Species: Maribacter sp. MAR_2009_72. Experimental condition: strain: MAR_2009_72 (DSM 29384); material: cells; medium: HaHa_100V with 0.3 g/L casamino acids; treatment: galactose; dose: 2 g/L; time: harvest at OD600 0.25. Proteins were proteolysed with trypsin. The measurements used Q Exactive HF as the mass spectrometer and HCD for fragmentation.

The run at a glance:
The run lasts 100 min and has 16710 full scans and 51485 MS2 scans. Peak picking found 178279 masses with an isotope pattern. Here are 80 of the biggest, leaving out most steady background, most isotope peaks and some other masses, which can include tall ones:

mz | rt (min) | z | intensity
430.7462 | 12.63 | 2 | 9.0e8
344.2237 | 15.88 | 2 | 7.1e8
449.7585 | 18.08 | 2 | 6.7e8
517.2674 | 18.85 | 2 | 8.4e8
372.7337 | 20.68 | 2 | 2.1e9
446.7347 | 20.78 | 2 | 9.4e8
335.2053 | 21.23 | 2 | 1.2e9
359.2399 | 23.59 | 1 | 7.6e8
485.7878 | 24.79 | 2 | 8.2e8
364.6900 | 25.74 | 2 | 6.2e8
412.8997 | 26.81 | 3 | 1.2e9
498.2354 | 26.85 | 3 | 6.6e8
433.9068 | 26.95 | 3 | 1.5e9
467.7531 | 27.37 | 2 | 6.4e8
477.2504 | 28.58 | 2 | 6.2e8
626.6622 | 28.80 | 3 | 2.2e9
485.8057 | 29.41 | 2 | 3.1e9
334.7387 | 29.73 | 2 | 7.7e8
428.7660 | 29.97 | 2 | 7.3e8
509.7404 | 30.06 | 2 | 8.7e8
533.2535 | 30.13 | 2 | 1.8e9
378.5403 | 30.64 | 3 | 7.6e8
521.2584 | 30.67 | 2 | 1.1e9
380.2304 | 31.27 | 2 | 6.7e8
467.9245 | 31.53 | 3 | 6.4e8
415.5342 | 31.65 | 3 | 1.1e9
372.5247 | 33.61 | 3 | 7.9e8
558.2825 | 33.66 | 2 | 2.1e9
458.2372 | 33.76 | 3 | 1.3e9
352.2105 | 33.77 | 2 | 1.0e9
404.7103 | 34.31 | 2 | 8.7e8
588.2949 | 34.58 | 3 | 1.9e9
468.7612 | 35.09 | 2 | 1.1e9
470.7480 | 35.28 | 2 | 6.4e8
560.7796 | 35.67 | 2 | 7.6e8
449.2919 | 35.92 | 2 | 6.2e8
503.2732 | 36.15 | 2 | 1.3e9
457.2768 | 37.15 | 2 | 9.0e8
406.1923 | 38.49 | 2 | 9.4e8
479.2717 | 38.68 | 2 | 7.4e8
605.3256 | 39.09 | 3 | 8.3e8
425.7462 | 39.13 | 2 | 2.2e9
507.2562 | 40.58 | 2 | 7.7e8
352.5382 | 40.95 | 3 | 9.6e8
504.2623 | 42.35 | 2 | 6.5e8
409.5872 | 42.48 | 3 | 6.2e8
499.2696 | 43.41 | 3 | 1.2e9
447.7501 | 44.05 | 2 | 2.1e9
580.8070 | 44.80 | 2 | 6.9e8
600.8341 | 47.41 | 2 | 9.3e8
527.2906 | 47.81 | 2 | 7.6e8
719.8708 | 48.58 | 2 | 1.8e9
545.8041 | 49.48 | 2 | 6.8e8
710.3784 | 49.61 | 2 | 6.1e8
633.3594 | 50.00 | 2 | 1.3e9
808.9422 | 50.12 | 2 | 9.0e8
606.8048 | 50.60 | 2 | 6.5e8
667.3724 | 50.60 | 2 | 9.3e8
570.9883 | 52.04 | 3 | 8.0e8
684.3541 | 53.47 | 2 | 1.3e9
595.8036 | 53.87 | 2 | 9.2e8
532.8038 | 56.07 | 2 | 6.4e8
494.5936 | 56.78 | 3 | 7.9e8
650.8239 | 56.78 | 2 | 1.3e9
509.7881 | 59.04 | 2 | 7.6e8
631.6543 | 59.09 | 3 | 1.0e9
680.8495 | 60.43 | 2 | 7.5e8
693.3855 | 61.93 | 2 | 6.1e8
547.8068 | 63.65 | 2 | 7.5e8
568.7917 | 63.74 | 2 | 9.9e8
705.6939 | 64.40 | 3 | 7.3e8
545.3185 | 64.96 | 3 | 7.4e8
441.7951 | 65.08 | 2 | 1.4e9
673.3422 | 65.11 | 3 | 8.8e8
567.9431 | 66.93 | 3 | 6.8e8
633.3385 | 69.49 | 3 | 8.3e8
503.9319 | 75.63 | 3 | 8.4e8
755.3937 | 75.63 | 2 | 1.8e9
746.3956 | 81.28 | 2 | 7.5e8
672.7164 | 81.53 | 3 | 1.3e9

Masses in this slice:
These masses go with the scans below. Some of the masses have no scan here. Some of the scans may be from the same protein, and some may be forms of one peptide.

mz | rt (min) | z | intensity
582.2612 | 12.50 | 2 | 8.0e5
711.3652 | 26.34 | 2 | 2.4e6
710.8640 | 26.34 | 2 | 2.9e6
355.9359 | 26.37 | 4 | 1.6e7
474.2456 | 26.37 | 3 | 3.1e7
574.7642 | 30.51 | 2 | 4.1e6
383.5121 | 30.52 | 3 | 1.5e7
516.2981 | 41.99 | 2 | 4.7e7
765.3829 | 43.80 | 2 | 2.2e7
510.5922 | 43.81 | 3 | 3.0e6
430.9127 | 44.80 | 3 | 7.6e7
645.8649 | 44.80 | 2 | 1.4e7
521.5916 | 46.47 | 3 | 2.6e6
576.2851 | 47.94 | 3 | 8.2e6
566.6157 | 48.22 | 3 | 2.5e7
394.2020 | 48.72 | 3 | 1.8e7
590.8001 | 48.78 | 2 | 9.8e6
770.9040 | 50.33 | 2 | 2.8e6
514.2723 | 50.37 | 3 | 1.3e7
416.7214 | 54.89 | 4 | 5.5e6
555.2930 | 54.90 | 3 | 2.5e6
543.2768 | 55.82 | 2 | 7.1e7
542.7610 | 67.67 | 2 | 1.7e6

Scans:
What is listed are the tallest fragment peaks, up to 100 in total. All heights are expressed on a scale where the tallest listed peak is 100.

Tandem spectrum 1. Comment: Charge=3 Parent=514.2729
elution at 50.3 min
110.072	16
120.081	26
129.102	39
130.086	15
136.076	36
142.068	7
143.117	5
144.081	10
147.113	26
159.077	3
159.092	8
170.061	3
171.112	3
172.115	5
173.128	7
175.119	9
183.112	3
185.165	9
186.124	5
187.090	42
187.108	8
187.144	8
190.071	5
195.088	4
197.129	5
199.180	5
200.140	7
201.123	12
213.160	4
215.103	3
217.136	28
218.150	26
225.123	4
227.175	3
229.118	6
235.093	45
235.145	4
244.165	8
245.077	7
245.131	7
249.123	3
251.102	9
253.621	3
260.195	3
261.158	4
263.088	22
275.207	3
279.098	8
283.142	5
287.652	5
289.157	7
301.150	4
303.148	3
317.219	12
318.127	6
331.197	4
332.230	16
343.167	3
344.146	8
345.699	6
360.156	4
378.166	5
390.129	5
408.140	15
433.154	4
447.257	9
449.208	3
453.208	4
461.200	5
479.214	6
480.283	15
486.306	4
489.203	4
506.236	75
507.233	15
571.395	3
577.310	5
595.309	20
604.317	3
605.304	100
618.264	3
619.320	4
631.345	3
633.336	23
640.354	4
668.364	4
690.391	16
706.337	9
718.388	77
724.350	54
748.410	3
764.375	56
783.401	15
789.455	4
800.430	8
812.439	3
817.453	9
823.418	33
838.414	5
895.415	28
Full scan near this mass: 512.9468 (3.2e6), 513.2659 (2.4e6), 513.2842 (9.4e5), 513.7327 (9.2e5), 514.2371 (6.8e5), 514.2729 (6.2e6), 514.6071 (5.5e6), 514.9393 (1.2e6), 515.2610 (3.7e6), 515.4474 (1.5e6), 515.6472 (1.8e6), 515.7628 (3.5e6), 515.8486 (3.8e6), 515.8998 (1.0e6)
Candidate: YRADVLVEDYVAK (prob. 0.99)
Fragment assignments: y1 = 147.11; y2 = 218.15; y3 = 317.22; y4 = 480.28; y5 = 595.31; y6 = 724.35; y7 = 823.42; b4 = 506.24; b4^2+ = 253.62; b5 = 605.30; b6 = 718.39; b7 = 817.45; y1-H2O = 129.10; y1-NH3 = 130.09; y2-H2O = 200.14; y2-NH3 = 201.12; y6-H2O = 706.34; b2-NH3 = 303.15; b7-NH3 = 800.43; a5 = 577.31; a6 = 690.39; internal VA-CO = 143.12; internal VA = 171.11; internal VL-CO = 185.17; internal DV-CO = 187.11; internal VL = 213.16; internal DV = 215.10; internal VE = 229.12; internal ED = 245.08; internal DY-CO = 251.10; internal DY = 279.10; internal VED = 344.15; internal DYV = 378.17; internal EDY-H2O = 390.13; internal EDY = 408.14; imm(Y) = 136.08

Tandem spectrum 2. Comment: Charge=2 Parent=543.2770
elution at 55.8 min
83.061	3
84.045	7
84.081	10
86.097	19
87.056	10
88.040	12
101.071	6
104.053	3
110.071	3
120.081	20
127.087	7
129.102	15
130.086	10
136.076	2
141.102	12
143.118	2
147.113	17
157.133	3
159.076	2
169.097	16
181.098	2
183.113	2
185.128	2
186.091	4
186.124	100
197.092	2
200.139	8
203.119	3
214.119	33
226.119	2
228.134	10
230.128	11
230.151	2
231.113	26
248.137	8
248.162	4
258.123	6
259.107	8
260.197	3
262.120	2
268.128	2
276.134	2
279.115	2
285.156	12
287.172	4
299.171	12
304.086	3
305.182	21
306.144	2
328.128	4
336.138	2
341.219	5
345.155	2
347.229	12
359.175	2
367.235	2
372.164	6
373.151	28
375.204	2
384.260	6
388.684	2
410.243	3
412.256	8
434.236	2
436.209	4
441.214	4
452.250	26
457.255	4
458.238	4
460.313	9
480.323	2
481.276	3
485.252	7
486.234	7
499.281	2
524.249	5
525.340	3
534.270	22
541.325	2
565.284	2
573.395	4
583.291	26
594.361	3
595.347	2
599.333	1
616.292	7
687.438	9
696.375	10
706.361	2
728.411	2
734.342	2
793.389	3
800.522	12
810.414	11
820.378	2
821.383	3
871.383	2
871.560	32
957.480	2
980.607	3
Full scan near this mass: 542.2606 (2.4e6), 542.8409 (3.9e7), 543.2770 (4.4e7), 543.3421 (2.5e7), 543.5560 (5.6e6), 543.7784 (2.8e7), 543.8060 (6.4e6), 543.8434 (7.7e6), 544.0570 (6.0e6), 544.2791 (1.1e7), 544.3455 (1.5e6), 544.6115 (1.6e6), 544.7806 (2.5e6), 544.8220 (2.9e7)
Candidate: QFNLMFGTK (prob. 0.99)
Fragment assignments: y1 = 147.11; y2 = 248.16; y3 = 305.18; y4 = 452.25; y5 = 583.29; y6 = 696.38; y7 = 810.41; y8 = 957.48; b2 = 276.13; y1-H2O = 129.10; y1-NH3 = 130.09; y2-H2O = 230.15; y3-H2O = 287.17; y4-H2O = 434.24; y5-H2O = 565.28; y7-NH3 = 793.39; b2-H2O = 258.12; b2-NH3 = 259.11; b3-H2O = 372.16; b3-NH3 = 373.15; b4-H2O = 485.25; b4-NH3 = 486.23; b5-H2O = 616.29; b7-H2O = 820.38; a1 = 101.07; a2 = 248.14; precursor-H2O^2+ = 534.27; internal FGT = 306.14; internal MFG = 336.14; internal NLM = 359.18; internal FNL = 375.20; imm(Q-NH3) = 84.05; imm(K-NH3) = 84.08; imm(L/I) = 86.10; imm(N) = 87.06; imm(M) = 104.05; imm(F) = 120.08

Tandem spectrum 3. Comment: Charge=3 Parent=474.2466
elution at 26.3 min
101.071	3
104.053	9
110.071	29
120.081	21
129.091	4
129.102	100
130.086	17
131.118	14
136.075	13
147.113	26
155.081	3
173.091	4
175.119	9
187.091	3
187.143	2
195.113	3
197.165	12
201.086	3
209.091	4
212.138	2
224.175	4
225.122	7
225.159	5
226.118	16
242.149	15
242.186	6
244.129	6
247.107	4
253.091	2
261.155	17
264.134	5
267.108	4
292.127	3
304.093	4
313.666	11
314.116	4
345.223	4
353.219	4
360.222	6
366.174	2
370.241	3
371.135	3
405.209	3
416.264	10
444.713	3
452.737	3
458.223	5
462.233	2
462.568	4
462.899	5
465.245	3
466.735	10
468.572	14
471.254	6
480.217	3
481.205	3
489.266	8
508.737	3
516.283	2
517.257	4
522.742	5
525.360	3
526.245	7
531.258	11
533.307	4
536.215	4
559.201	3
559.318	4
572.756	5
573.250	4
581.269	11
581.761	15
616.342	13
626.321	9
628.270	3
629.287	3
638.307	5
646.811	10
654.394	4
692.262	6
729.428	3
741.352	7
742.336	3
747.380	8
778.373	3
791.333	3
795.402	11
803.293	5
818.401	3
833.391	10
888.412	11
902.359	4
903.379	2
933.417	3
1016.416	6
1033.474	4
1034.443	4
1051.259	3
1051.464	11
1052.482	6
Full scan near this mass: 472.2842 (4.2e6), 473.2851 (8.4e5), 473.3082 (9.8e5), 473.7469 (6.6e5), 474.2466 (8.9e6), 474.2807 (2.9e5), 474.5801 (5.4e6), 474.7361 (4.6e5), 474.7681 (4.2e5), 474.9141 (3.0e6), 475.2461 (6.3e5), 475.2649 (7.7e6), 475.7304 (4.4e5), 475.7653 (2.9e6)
Candidate: KLQYFDHEVNK (prob. 0.99)
Fragment assignments: y1 = 147.11; y2 = 261.16; y3 = 360.22; y4 = 489.27; y5 = 626.32; y5^2+ = 313.67; y6 = 741.35; y7 = 888.41; y7^2+ = 444.71; y8^2+ = 526.25; y10^2+ = 646.81; b2 = 242.19; b3 = 370.24; b4 = 533.31; b6 = 795.40; b7^2+ = 466.74; b8^2+ = 531.26; y1-H2O = 129.10; y1-NH3 = 130.09; y2-NH3 = 244.13; y4-H2O = 471.25; y8-H2O = 1033.47; y8-NH3 = 1034.44; y9-H2O^2+ = 581.27; y9-NH3^2+ = 581.76; y10-NH3^2+ = 638.31; b2-H2O = 224.18; b2-NH3 = 225.16; b3-NH3 = 353.22; b4-NH3 = 516.28; b6-NH3 = 778.37; b7-NH3^2+ = 458.22; b8-NH3^2+ = 522.74; precursor-NH3^3+ = 468.57; internal LQ = 242.15; internal DH = 253.09; internal QY-CO = 264.13; internal HE = 267.11; internal QY = 292.13; internal HEV = 366.17; internal LQY = 405.21; internal HEVN = 480.22; internal DHEV = 481.21; imm(Q) = 101.07; imm(H) = 110.07; imm(F) = 120.08; imm(Y) = 136.08

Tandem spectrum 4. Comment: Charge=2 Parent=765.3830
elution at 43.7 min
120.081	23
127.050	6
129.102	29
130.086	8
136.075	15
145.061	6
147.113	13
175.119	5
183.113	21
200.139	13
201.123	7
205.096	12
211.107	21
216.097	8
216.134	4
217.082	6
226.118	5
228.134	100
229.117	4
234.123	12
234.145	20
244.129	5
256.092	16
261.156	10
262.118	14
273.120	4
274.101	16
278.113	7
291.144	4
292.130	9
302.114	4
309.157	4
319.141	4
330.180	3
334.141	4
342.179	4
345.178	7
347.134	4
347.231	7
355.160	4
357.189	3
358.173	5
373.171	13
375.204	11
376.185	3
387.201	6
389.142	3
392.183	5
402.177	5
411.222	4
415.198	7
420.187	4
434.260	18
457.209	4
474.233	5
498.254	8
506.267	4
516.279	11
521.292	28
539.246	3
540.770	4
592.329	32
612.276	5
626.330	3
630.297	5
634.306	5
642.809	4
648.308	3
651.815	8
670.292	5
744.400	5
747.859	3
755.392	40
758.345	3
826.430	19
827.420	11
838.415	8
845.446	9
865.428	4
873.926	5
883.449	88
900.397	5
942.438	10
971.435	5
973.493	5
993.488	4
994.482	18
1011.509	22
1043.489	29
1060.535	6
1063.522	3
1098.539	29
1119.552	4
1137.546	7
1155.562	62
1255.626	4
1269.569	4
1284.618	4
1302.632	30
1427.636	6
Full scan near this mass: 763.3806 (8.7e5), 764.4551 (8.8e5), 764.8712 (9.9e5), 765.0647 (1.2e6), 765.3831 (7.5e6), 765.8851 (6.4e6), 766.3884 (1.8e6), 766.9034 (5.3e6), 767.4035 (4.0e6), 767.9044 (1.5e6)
Candidate: LNFGSQGAYASSLSK (prob. 0.99)
Fragment assignments: y1 = 147.11; y2 = 234.15; y3 = 347.23; y4 = 434.26; y5 = 521.29; y6 = 592.33; y7 = 755.39; y8 = 826.43; y9 = 883.45; y10 = 1011.51; y11 = 1098.54; y12 = 1155.56; y13 = 1302.63; y13^2+ = 651.82; b2 = 228.13; b3 = 375.20; y1-H2O = 129.10; y1-NH3 = 130.09; y2-H2O = 216.13; y10-NH3 = 994.48; y11-H2O^2+ = 540.77; y12-H2O = 1137.55; y13-H2O = 1284.62; y13-H2O^2+ = 642.81; b2-NH3 = 211.11; b3-H2O = 357.19; b3-NH3 = 358.17; b4-NH3 = 415.20; b8-NH3 = 758.35; a2 = 200.14; internal GS-H2O = 127.05; internal GS = 145.06; internal SL-H2O = 183.11; internal SL = 201.12; internal FG = 205.10; internal SQ = 216.10; internal NF-CO = 234.12; internal NF = 262.12; internal GSQ = 273.12; internal FGS = 292.13; internal NFG = 319.14; internal FGSQ = 420.19; imm(F) = 120.08; imm(Y) = 136.08

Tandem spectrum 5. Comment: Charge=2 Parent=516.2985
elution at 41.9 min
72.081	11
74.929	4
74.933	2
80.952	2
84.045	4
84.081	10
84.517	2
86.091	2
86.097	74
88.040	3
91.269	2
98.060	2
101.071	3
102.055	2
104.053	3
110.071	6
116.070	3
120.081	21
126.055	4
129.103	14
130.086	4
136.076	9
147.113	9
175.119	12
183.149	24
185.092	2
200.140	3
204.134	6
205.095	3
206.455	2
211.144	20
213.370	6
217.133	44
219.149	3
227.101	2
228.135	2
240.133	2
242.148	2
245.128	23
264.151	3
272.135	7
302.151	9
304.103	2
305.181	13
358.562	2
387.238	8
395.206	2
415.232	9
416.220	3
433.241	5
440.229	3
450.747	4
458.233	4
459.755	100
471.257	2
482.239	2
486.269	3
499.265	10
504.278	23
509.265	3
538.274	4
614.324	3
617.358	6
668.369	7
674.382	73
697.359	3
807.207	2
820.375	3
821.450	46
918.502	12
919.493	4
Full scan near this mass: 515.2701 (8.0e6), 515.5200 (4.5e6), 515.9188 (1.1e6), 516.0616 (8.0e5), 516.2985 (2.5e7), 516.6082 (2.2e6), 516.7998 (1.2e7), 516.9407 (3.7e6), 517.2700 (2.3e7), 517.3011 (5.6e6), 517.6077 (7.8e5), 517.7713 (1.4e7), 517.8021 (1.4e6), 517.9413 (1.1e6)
Candidate: LPFGIAQTGK (prob. 0.50) / IPFGIAQTGK (prob. 0.50)
The sequence fits with Ile and with Leu.
Fragment assignments (first sequence): y1 = 147.11; y2 = 204.13; y3 = 305.18; y4 = 433.24; y5 = 504.28; y6 = 617.36; y7 = 674.38; y8 = 821.45; y9 = 918.50; y9^2+ = 459.76; b2 = 211.14; b4 = 415.23; y1-H2O = 129.10; y1-NH3 = 130.09; y5-H2O = 486.27; y9-H2O^2+ = 450.75; a2 = 183.15; a4 = 387.24; internal FG = 205.10; internal PF-CO = 217.13; internal GIA = 242.15; internal PF = 245.13; internal PFG = 302.15; internal PFGIAQ = 614.32; imm(Q-NH3) = 84.05; imm(K-NH3) = 84.08; imm(L/I) = 86.10; imm(Q) = 101.07; imm(F) = 120.08

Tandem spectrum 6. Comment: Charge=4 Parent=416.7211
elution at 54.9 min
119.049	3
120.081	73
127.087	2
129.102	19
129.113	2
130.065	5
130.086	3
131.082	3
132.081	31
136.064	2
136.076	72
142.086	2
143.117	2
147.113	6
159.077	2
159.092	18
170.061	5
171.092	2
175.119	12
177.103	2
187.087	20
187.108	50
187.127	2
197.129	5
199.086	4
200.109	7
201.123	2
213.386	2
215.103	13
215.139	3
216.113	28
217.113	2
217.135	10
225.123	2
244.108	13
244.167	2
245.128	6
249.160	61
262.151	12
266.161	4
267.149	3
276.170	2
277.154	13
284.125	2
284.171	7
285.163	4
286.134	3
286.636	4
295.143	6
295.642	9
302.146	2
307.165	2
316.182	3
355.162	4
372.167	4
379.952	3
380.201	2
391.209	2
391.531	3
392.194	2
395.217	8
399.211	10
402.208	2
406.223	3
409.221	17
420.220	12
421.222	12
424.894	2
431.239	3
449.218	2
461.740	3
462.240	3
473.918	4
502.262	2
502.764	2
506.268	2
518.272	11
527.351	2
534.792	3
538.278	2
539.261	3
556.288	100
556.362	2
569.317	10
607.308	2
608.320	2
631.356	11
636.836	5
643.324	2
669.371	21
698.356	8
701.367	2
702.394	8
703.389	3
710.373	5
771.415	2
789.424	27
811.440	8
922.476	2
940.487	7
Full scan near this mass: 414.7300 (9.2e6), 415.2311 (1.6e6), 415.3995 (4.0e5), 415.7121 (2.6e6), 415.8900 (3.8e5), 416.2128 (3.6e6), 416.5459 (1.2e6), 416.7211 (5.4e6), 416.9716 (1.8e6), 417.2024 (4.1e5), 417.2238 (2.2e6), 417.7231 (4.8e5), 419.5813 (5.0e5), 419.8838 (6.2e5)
Candidate: FPFGFKELEGIHSR (prob. 0.99)
Fragment assignments: y1 = 175.12; y2 = 262.15; y3 = 399.21; y3^2+ = 200.11; y5 = 569.32; y5^2+ = 285.16; y6 = 698.36; y7 = 811.44; y7^2+ = 406.22; y8 = 940.49; y9^2+ = 534.79; y10^2+ = 608.32; y11^2+ = 636.84; y11^3+ = 424.89; y12^2+ = 710.37; y12^3+ = 473.92; y13^3+ = 506.27; y13^4+ = 379.95; b2 = 245.13; b3 = 392.19; b4 = 449.22; y8-H2O = 922.48; y8-H2O^2+ = 461.74; y8-NH3^2+ = 462.24; y12-H2O^2+ = 701.37; a2 = 217.14; a4 = 421.22; imm(F) = 120.08; imm(R) = 129.11; y13^4+ isotope = 380.20
Likely also present: GWDVSALSFHK [z=3] - y1 = 147.11; b2 = 244.11; y2 = 284.17; y3 = 431.24; y4 = 518.27; y5 = 631.36; y6 = 702.39; y7 = 789.42

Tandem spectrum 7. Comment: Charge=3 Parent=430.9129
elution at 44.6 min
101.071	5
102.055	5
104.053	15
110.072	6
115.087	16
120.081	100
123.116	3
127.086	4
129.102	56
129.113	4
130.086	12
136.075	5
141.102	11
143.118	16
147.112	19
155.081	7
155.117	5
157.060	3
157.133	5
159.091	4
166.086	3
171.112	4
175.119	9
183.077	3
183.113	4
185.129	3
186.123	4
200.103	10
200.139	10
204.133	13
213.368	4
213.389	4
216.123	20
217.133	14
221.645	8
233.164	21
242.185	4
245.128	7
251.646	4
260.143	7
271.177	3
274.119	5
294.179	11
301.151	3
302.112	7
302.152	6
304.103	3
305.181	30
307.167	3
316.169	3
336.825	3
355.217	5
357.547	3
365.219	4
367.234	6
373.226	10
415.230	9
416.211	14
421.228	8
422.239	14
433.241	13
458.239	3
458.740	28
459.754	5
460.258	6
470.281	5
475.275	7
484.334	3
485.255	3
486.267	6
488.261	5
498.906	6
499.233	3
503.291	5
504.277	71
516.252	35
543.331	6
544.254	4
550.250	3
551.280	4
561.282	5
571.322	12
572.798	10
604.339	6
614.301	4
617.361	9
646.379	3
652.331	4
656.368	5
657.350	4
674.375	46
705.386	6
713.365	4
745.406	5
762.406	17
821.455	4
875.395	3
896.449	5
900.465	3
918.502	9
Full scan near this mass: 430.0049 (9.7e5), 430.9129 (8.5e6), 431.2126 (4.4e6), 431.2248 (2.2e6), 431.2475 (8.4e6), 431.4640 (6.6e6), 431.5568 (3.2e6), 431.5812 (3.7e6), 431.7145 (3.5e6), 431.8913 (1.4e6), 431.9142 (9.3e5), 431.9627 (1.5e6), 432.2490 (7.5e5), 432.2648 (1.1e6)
Candidate: MKLPFGIAQTGK (prob. 0.50) / MKIPFGIAQTGK (prob. 0.50)
The sequence fits with Ile and with Leu.
Fragment assignments (first sequence): y1 = 147.11; y2 = 204.13; y3 = 305.18; y4 = 433.24; y5 = 504.28; y6 = 617.36; y8 = 821.46; y9 = 918.50; y9^2+ = 459.75; b2 = 260.14; b3 = 373.23; b4 = 470.28; b6 = 674.38; y1-H2O = 129.10; y1-NH3 = 130.09; y2-H2O = 186.12; y4-H2O = 415.23; y4-NH3 = 416.21; y5-H2O = 486.27; b3-H2O = 355.22; b6-NH3 = 657.35; internal GI-CO = 143.12; internal IA-CO = 157.13; internal GI = 171.11; internal IA = 185.13; internal AQ = 200.10; internal PF-CO = 217.13; internal KL = 242.19; internal PF = 245.13; internal AQT = 301.15; internal PFG = 302.15; imm(Q) = 101.07; imm(M) = 104.05; imm(F) = 120.08; y9^2+ isotope = 460.26
Likely also present: NISDHMKPFTEGAFK [z=4] - y2 = 294.18; y3 = 365.22; y4 = 422.24; y5 = 551.28; y6 = 652.33; y8 = 896.45

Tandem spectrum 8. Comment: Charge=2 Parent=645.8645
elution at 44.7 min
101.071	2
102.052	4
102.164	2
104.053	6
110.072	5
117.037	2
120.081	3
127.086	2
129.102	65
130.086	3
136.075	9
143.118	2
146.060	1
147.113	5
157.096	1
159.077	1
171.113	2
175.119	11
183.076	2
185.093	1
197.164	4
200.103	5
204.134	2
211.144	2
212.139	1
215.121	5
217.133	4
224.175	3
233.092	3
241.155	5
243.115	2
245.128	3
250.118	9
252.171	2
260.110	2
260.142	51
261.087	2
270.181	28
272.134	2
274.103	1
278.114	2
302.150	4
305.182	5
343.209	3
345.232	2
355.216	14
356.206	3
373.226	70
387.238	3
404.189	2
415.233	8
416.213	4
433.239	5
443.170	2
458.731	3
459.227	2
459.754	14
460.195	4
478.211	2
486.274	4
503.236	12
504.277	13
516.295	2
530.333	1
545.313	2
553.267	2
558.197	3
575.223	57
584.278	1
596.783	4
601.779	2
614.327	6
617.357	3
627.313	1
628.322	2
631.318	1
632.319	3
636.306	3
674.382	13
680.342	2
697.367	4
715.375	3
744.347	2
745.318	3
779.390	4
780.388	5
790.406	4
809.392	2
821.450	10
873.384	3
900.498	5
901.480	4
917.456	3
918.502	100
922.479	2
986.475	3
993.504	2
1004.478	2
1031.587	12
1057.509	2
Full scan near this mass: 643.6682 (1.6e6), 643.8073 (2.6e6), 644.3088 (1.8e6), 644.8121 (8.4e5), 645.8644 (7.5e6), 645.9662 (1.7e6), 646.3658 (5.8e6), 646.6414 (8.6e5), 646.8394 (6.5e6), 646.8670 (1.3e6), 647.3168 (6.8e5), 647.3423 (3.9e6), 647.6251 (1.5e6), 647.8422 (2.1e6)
Candidate: MKLPFGIAQTGK (prob. 0.50) / MKIPFGIAQTGK (prob. 0.50)
The sequence fits with Ile and with Leu.
Fragment assignments (first sequence): y1 = 147.11; y2 = 204.13; y3 = 305.18; y4 = 433.24; y5 = 504.28; y8 = 821.45; y9 = 918.50; y9^2+ = 459.75; y10 = 1031.59; y10^2+ = 516.30; b2 = 260.14; b3 = 373.23; y1-H2O = 129.10; y1-NH3 = 130.09; y4-H2O = 415.23; y4-NH3 = 416.21; y9-H2O = 900.50; y9-NH3 = 901.48; b2-NH3 = 243.12; b3-H2O = 355.22; a3 = 345.23; internal GI-CO = 143.12; internal TG = 159.08; internal GI = 171.11; internal AQ = 200.10; internal LP = 211.14; internal PF-CO = 217.13; internal PF = 245.13; internal PFG = 302.15; internal PFGIA = 486.27; internal PFGIAQ = 614.33; imm(Q) = 101.07; imm(M) = 104.05; imm(F) = 120.08

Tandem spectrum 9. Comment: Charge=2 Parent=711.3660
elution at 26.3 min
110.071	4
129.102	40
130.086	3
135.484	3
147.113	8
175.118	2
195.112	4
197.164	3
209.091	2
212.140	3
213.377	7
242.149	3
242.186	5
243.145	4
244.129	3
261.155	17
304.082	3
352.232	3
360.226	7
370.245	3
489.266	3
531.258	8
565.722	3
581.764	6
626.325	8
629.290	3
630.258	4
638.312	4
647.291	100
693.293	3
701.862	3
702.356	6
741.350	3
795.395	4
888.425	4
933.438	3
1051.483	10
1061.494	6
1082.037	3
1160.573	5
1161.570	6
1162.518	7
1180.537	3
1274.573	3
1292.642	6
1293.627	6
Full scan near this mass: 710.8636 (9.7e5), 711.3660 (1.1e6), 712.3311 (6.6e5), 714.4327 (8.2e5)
Candidate: KLQYFDHEVNK picked at isotope +1 (prob. 0.99)
Fragment assignments: y1 = 147.11; y2 = 261.16; y3 = 360.23; y4 = 489.27; y5 = 626.33; y6 = 741.35; y7 = 888.43; y8 = 1051.48; y10 = 1292.64; b2 = 242.19; b3 = 370.25; b6 = 795.40; b8 = 1061.49; b8^2+ = 531.26; b9 = 1160.57; y1-H2O = 129.10; y1-NH3 = 130.09; y2-H2O = 243.15; y2-NH3 = 244.13; y9-NH3 = 1162.52; y9-NH3^2+ = 581.76; y10-NH3^2+ = 638.31; b3-H2O = 352.23; b10-NH3^2+ = 629.29; precursor-H2O^2+ = 701.86; precursor-NH3^2+ = 702.36; internal LQ = 242.15; imm(H) = 110.07; b9 isotope = 1161.57

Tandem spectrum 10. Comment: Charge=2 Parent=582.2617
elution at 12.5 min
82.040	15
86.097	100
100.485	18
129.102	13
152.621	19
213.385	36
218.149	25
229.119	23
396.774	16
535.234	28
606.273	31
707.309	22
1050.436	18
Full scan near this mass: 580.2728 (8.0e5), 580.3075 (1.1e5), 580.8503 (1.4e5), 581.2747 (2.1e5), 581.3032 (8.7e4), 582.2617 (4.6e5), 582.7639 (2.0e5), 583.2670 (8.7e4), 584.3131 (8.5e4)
Candidate: IDNNTASDDAK (prob. 0.99)
Fragment assignments: y2 = 218.15; y5 = 535.23; y6 = 606.27; y7 = 707.31; y10 = 1050.44; b2 = 229.12; y1-H2O = 129.10; imm(L/I) = 86.10

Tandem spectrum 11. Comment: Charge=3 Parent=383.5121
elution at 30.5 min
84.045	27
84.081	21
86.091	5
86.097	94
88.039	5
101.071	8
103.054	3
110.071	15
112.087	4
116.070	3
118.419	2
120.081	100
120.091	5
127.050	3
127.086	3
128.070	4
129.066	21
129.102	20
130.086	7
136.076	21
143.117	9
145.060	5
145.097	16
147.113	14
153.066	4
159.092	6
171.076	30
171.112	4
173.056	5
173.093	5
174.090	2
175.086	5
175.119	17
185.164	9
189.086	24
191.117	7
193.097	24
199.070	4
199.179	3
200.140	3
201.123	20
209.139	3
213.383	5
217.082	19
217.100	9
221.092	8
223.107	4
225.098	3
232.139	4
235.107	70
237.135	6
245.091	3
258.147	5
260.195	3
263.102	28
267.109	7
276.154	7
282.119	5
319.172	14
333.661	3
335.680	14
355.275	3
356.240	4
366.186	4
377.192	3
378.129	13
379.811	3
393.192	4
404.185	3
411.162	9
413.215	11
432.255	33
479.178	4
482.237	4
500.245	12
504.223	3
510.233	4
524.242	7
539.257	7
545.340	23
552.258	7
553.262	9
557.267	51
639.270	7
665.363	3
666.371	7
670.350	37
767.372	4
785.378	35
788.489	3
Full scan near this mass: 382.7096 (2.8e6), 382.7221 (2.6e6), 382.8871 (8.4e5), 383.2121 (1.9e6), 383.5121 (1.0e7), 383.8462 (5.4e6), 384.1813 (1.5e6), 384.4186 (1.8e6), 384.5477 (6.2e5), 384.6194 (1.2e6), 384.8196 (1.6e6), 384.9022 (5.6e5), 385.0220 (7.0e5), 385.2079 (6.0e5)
Candidate: TDFDLGSHEK (prob. 0.99)
Fragment assignments: y1 = 147.11; y2 = 276.15; y3 = 413.22; y4 = 500.25; y5 = 557.27; y6 = 670.35; y6^2+ = 335.68; y7 = 785.38; y7^2+ = 393.19; y9^2+ = 524.24; b2 = 217.08; b4 = 479.18; y1-H2O = 129.10; y1-NH3 = 130.09; y2-H2O = 258.15; y4-H2O = 482.24; y5-H2O = 539.26; y7-H2O = 767.37; b2-H2O = 199.07; a2 = 189.09; internal GS-H2O = 127.05; internal LG-CO = 143.12; internal GS = 145.06; internal LG = 171.11; internal SH = 225.10; internal DF-CO = 235.11; internal DF = 263.10; internal HE = 267.11; internal GSH = 282.12; internal DFD = 378.13; internal GSHE = 411.16; imm(E-H2O) = 84.05; imm(K-NH3) = 84.08; imm(L/I) = 86.10; imm(D) = 88.04; imm(H) = 110.07; imm(F) = 120.08

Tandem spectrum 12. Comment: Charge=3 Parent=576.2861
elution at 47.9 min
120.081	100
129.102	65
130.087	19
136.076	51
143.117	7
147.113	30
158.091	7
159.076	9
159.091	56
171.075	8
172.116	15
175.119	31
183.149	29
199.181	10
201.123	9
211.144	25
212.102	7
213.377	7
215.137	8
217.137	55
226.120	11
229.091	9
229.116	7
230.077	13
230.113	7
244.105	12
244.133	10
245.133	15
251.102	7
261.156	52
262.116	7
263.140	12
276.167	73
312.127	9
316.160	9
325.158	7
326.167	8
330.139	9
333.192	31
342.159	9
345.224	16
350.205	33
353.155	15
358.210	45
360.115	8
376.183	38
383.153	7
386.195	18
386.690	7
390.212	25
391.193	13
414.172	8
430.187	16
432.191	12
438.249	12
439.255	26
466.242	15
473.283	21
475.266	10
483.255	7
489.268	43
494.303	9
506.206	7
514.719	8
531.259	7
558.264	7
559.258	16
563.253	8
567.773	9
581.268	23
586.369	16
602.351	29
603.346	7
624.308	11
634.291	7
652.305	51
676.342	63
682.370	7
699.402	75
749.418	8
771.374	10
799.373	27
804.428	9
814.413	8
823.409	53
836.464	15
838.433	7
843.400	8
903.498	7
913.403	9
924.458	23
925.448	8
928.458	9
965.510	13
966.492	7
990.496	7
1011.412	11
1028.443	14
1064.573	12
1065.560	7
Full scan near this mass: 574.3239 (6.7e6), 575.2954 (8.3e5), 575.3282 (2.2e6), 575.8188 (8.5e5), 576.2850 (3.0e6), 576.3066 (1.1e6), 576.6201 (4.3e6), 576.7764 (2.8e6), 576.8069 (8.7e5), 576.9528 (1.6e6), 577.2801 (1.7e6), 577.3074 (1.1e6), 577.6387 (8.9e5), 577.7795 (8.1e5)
Candidate: ASGHIDAFNDPLIDNK (prob. 0.99)
Fragment assignments: y1 = 147.11; y2 = 261.16; y3 = 376.18; y4 = 489.27; y5 = 602.35; y6 = 699.40; y6^2+ = 350.21; b2 = 159.08; b4 = 353.16; b5 = 466.24; b6 = 581.27; b7 = 652.31; b8 = 799.37; b10 = 1028.44; b10^2+ = 514.72; b11^2+ = 563.25; b13^2+ = 676.34; y1-H2O = 129.10; y1-NH3 = 130.09; y2-NH3 = 244.13; y6-NH3 = 682.37; b7-H2O = 634.29; b10-NH3 = 1011.41; b10-NH3^2+ = 506.21; a5 = 438.25; a7 = 624.31; a8 = 771.37; internal DPLI = 439.26; imm(F) = 120.08
Likely also present: GGNTFVWDTR [z=2] - y1 = 175.12; b3 = 229.09; y2 = 276.17; b4 = 330.14; y3 = 391.19; y6 = 823.41; y7 = 924.46

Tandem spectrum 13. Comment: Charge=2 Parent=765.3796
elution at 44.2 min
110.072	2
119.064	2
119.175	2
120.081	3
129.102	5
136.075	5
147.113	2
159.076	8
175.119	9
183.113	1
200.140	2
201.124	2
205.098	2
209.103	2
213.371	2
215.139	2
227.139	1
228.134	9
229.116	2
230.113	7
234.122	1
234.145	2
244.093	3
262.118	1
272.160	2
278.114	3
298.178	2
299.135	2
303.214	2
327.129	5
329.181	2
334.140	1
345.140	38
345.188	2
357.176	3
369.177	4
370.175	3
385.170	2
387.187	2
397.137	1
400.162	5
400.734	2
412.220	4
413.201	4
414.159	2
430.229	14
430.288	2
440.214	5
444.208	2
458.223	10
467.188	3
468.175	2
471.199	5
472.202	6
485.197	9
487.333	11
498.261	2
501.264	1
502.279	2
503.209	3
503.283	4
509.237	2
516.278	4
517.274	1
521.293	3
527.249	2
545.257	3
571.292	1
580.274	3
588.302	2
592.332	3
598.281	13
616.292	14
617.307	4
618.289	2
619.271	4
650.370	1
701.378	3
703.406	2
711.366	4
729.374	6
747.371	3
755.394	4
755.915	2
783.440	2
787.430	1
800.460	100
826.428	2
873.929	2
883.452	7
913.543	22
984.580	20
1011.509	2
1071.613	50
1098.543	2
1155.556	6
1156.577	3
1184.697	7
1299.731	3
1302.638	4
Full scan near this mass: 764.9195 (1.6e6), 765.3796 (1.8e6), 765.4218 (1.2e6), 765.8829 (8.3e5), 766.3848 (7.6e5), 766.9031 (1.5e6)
Same precursor as scan 4. The peaks in common include scan 4's y6, y7, y8, y9, y10, y11, y12 and y13.
Candidate: LNFGSQGAYASSLSK (prob. 0.90)
Fragment assignments: y1 = 147.11; y2 = 234.15; y5 = 521.29; y6 = 592.33; y7 = 755.39; y8 = 826.43; y9 = 883.45; y10 = 1011.51; y11 = 1098.54; y12 = 1155.56; y13 = 1302.64; b2 = 228.13; y1-H2O = 129.10; y5-H2O = 503.28; a2 = 200.14; imm(F) = 120.08; imm(Y) = 136.08

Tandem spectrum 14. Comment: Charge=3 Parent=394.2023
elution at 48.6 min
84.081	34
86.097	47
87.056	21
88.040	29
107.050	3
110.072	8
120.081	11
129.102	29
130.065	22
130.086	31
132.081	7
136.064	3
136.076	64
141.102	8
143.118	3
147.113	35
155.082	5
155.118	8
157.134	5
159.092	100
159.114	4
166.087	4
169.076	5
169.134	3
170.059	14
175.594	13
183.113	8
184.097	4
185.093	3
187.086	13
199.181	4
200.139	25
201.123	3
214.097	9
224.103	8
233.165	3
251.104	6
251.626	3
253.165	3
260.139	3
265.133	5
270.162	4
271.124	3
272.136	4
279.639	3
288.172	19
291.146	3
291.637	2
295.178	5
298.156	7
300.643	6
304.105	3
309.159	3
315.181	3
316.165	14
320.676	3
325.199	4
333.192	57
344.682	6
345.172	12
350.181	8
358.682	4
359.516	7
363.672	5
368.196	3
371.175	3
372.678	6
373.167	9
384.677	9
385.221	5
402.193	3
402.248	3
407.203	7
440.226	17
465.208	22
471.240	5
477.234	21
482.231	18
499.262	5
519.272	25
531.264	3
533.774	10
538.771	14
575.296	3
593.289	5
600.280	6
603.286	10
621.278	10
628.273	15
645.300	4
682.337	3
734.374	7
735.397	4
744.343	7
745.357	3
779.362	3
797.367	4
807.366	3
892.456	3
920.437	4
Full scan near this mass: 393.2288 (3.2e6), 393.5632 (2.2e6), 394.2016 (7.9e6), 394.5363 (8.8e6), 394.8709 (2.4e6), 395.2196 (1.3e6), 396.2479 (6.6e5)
Candidate: NIRDYWWK (prob. 0.99)
Fragment assignments: y1 = 147.11; y2 = 333.19; y3 = 519.27; y3^2+ = 260.14; y4 = 682.34; y5 = 797.37; y6^2+ = 477.23; y7^2+ = 533.77; b4 = 499.26; y1-H2O = 129.10; y1-NH3 = 130.09; y2-H2O = 315.18; y2-NH3 = 316.17; y3-NH3^2+ = 251.63; b4-NH3 = 482.23; b5-NH3 = 645.30; a1 = 87.06; a2 = 200.14; internal RD = 272.14; internal WW-CO = 345.17; internal WW = 373.17; internal IRD = 385.22; internal RDYW = 621.28; imm(K-NH3) = 84.08; imm(L/I) = 86.10; imm(D) = 88.04; imm(Y) = 136.08; imm(W) = 159.09

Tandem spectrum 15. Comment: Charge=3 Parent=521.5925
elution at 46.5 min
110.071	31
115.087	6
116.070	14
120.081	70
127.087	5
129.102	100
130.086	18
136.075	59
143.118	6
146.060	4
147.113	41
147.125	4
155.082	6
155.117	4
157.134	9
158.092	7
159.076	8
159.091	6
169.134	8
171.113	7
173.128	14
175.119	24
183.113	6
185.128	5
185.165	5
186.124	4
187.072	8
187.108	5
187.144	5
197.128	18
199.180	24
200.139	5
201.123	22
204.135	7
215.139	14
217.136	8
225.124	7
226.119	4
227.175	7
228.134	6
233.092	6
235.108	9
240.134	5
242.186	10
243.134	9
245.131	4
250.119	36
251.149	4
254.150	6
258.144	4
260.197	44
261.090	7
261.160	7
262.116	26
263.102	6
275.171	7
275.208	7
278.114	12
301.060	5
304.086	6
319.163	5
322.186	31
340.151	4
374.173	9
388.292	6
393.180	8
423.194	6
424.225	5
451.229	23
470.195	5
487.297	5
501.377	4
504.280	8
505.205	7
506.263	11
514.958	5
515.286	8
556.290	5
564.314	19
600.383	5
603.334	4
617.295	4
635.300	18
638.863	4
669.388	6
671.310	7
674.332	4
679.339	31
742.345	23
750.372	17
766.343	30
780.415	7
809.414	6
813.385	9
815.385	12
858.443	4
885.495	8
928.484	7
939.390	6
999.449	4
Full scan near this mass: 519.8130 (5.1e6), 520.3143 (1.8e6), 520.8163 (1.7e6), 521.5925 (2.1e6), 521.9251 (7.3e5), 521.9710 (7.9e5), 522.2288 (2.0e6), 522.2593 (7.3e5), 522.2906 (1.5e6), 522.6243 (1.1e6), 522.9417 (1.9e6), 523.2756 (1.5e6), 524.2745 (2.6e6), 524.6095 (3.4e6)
Candidate: LAHYADAAADIEFR (prob. 0.99)
Fragment assignments: y1 = 175.12; y3 = 451.23; y3^2+ = 226.12; y4 = 564.31; y5 = 679.34; y6 = 750.37; b2 = 185.13; b3 = 322.19; b5 = 556.29; b6 = 671.31; b7 = 742.35; b8 = 813.39; b10 = 999.45; y1-NH3 = 158.09; a2 = 157.13; imm(H) = 110.07; imm(F) = 120.08; imm(Y) = 136.08

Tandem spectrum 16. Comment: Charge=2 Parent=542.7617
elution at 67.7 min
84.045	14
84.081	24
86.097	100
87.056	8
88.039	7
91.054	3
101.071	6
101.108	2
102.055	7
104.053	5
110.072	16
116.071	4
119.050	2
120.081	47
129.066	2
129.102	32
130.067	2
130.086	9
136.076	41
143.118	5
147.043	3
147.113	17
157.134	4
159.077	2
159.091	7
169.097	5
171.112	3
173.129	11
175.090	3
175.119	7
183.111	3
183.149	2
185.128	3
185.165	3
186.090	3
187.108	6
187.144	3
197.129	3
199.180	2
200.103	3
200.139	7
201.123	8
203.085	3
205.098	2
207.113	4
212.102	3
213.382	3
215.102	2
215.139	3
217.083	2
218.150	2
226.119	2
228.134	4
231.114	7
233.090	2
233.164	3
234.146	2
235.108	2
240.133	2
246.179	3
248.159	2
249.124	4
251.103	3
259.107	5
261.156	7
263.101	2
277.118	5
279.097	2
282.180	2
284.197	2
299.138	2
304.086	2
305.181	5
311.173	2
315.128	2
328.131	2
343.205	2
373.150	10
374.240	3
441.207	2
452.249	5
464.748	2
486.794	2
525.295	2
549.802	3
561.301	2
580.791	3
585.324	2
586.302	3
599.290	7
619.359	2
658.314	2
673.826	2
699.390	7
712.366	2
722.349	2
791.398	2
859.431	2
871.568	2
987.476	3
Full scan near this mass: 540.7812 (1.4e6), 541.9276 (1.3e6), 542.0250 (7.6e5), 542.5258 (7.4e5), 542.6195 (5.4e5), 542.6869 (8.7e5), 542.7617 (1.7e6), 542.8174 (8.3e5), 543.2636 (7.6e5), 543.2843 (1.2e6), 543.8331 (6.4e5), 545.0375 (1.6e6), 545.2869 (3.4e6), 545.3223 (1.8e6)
Relative to scan 2, this peptide measures about 1.03 Da lighter. The peaks in common include that scan's y1, y2, y3 and y4.
Candidate: (pyro)-QFNLM(ox)FGTK (prob. 0.99)
Fragment assignments: y1 = 147.11; y2 = 248.16; y3 = 305.18; y4 = 452.25; y5 = 599.29; y6 = 712.37; b2 = 259.11; b3 = 373.15; y1-H2O = 129.10; y1-NH3 = 130.09; a1 = 84.05; a2 = 231.11; imm(K-NH3) = 84.08; imm(L/I) = 86.10; imm(N) = 87.06; imm(Q) = 101.07; imm(K) = 101.11; imm(M) = 104.05; imm(F) = 120.08

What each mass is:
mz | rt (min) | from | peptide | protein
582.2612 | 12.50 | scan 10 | IDNNTASDDAK | -
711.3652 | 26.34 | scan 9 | KLQYFDHEVNK picked at isotope +1 | glyQS
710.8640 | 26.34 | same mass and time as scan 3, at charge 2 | KLQYFDHEVNK | glyQS
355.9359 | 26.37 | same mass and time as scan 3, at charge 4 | KLQYFDHEVNK | glyQS
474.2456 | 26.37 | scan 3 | KLQYFDHEVNK | glyQS
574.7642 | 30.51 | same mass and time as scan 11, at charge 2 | TDFDLGSHEK | glyQS
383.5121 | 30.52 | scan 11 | TDFDLGSHEK | glyQS
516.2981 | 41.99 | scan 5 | LPFGIAQTGK (I or L uncertain) | glyQS
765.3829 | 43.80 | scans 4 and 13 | LNFGSQGAYASSLSK | -
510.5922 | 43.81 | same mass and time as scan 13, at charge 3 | LNFGSQGAYASSLSK | -
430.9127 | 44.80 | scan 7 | MKLPFGIAQTGK (I or L uncertain) | glyQS
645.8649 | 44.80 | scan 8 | MKLPFGIAQTGK (I or L uncertain) | glyQS
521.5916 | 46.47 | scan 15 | LAHYADAAADIEFR | a variant or close relative of glyQS
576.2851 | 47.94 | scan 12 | ASGHIDAFNDPLIDNK | glyQS
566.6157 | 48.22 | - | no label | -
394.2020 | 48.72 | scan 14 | NIRDYWWK | glyQS
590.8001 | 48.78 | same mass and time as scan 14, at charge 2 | NIRDYWWK | glyQS
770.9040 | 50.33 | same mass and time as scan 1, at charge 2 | YRADVLVEDYVAK | glyQS
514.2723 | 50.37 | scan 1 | YRADVLVEDYVAK | glyQS
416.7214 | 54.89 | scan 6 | FPFGFKELEGIHSR | glyQS
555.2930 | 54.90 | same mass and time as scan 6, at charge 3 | FPFGFKELEGIHSR | glyQS
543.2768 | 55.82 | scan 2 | QFNLMFGTK | glyQS
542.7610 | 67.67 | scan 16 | (pyro)-QFNLM(ox)FGTK | glyQS

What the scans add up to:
- Scans 1, 2, 3, 5, 6, 7, 8, 9, 11, 12, 14, 15 and 16: 10 peptides of Glycine--tRNA ligase (glyQS, A0ABY0UZ23, Maribacter dokdonensis) or of its close relatives.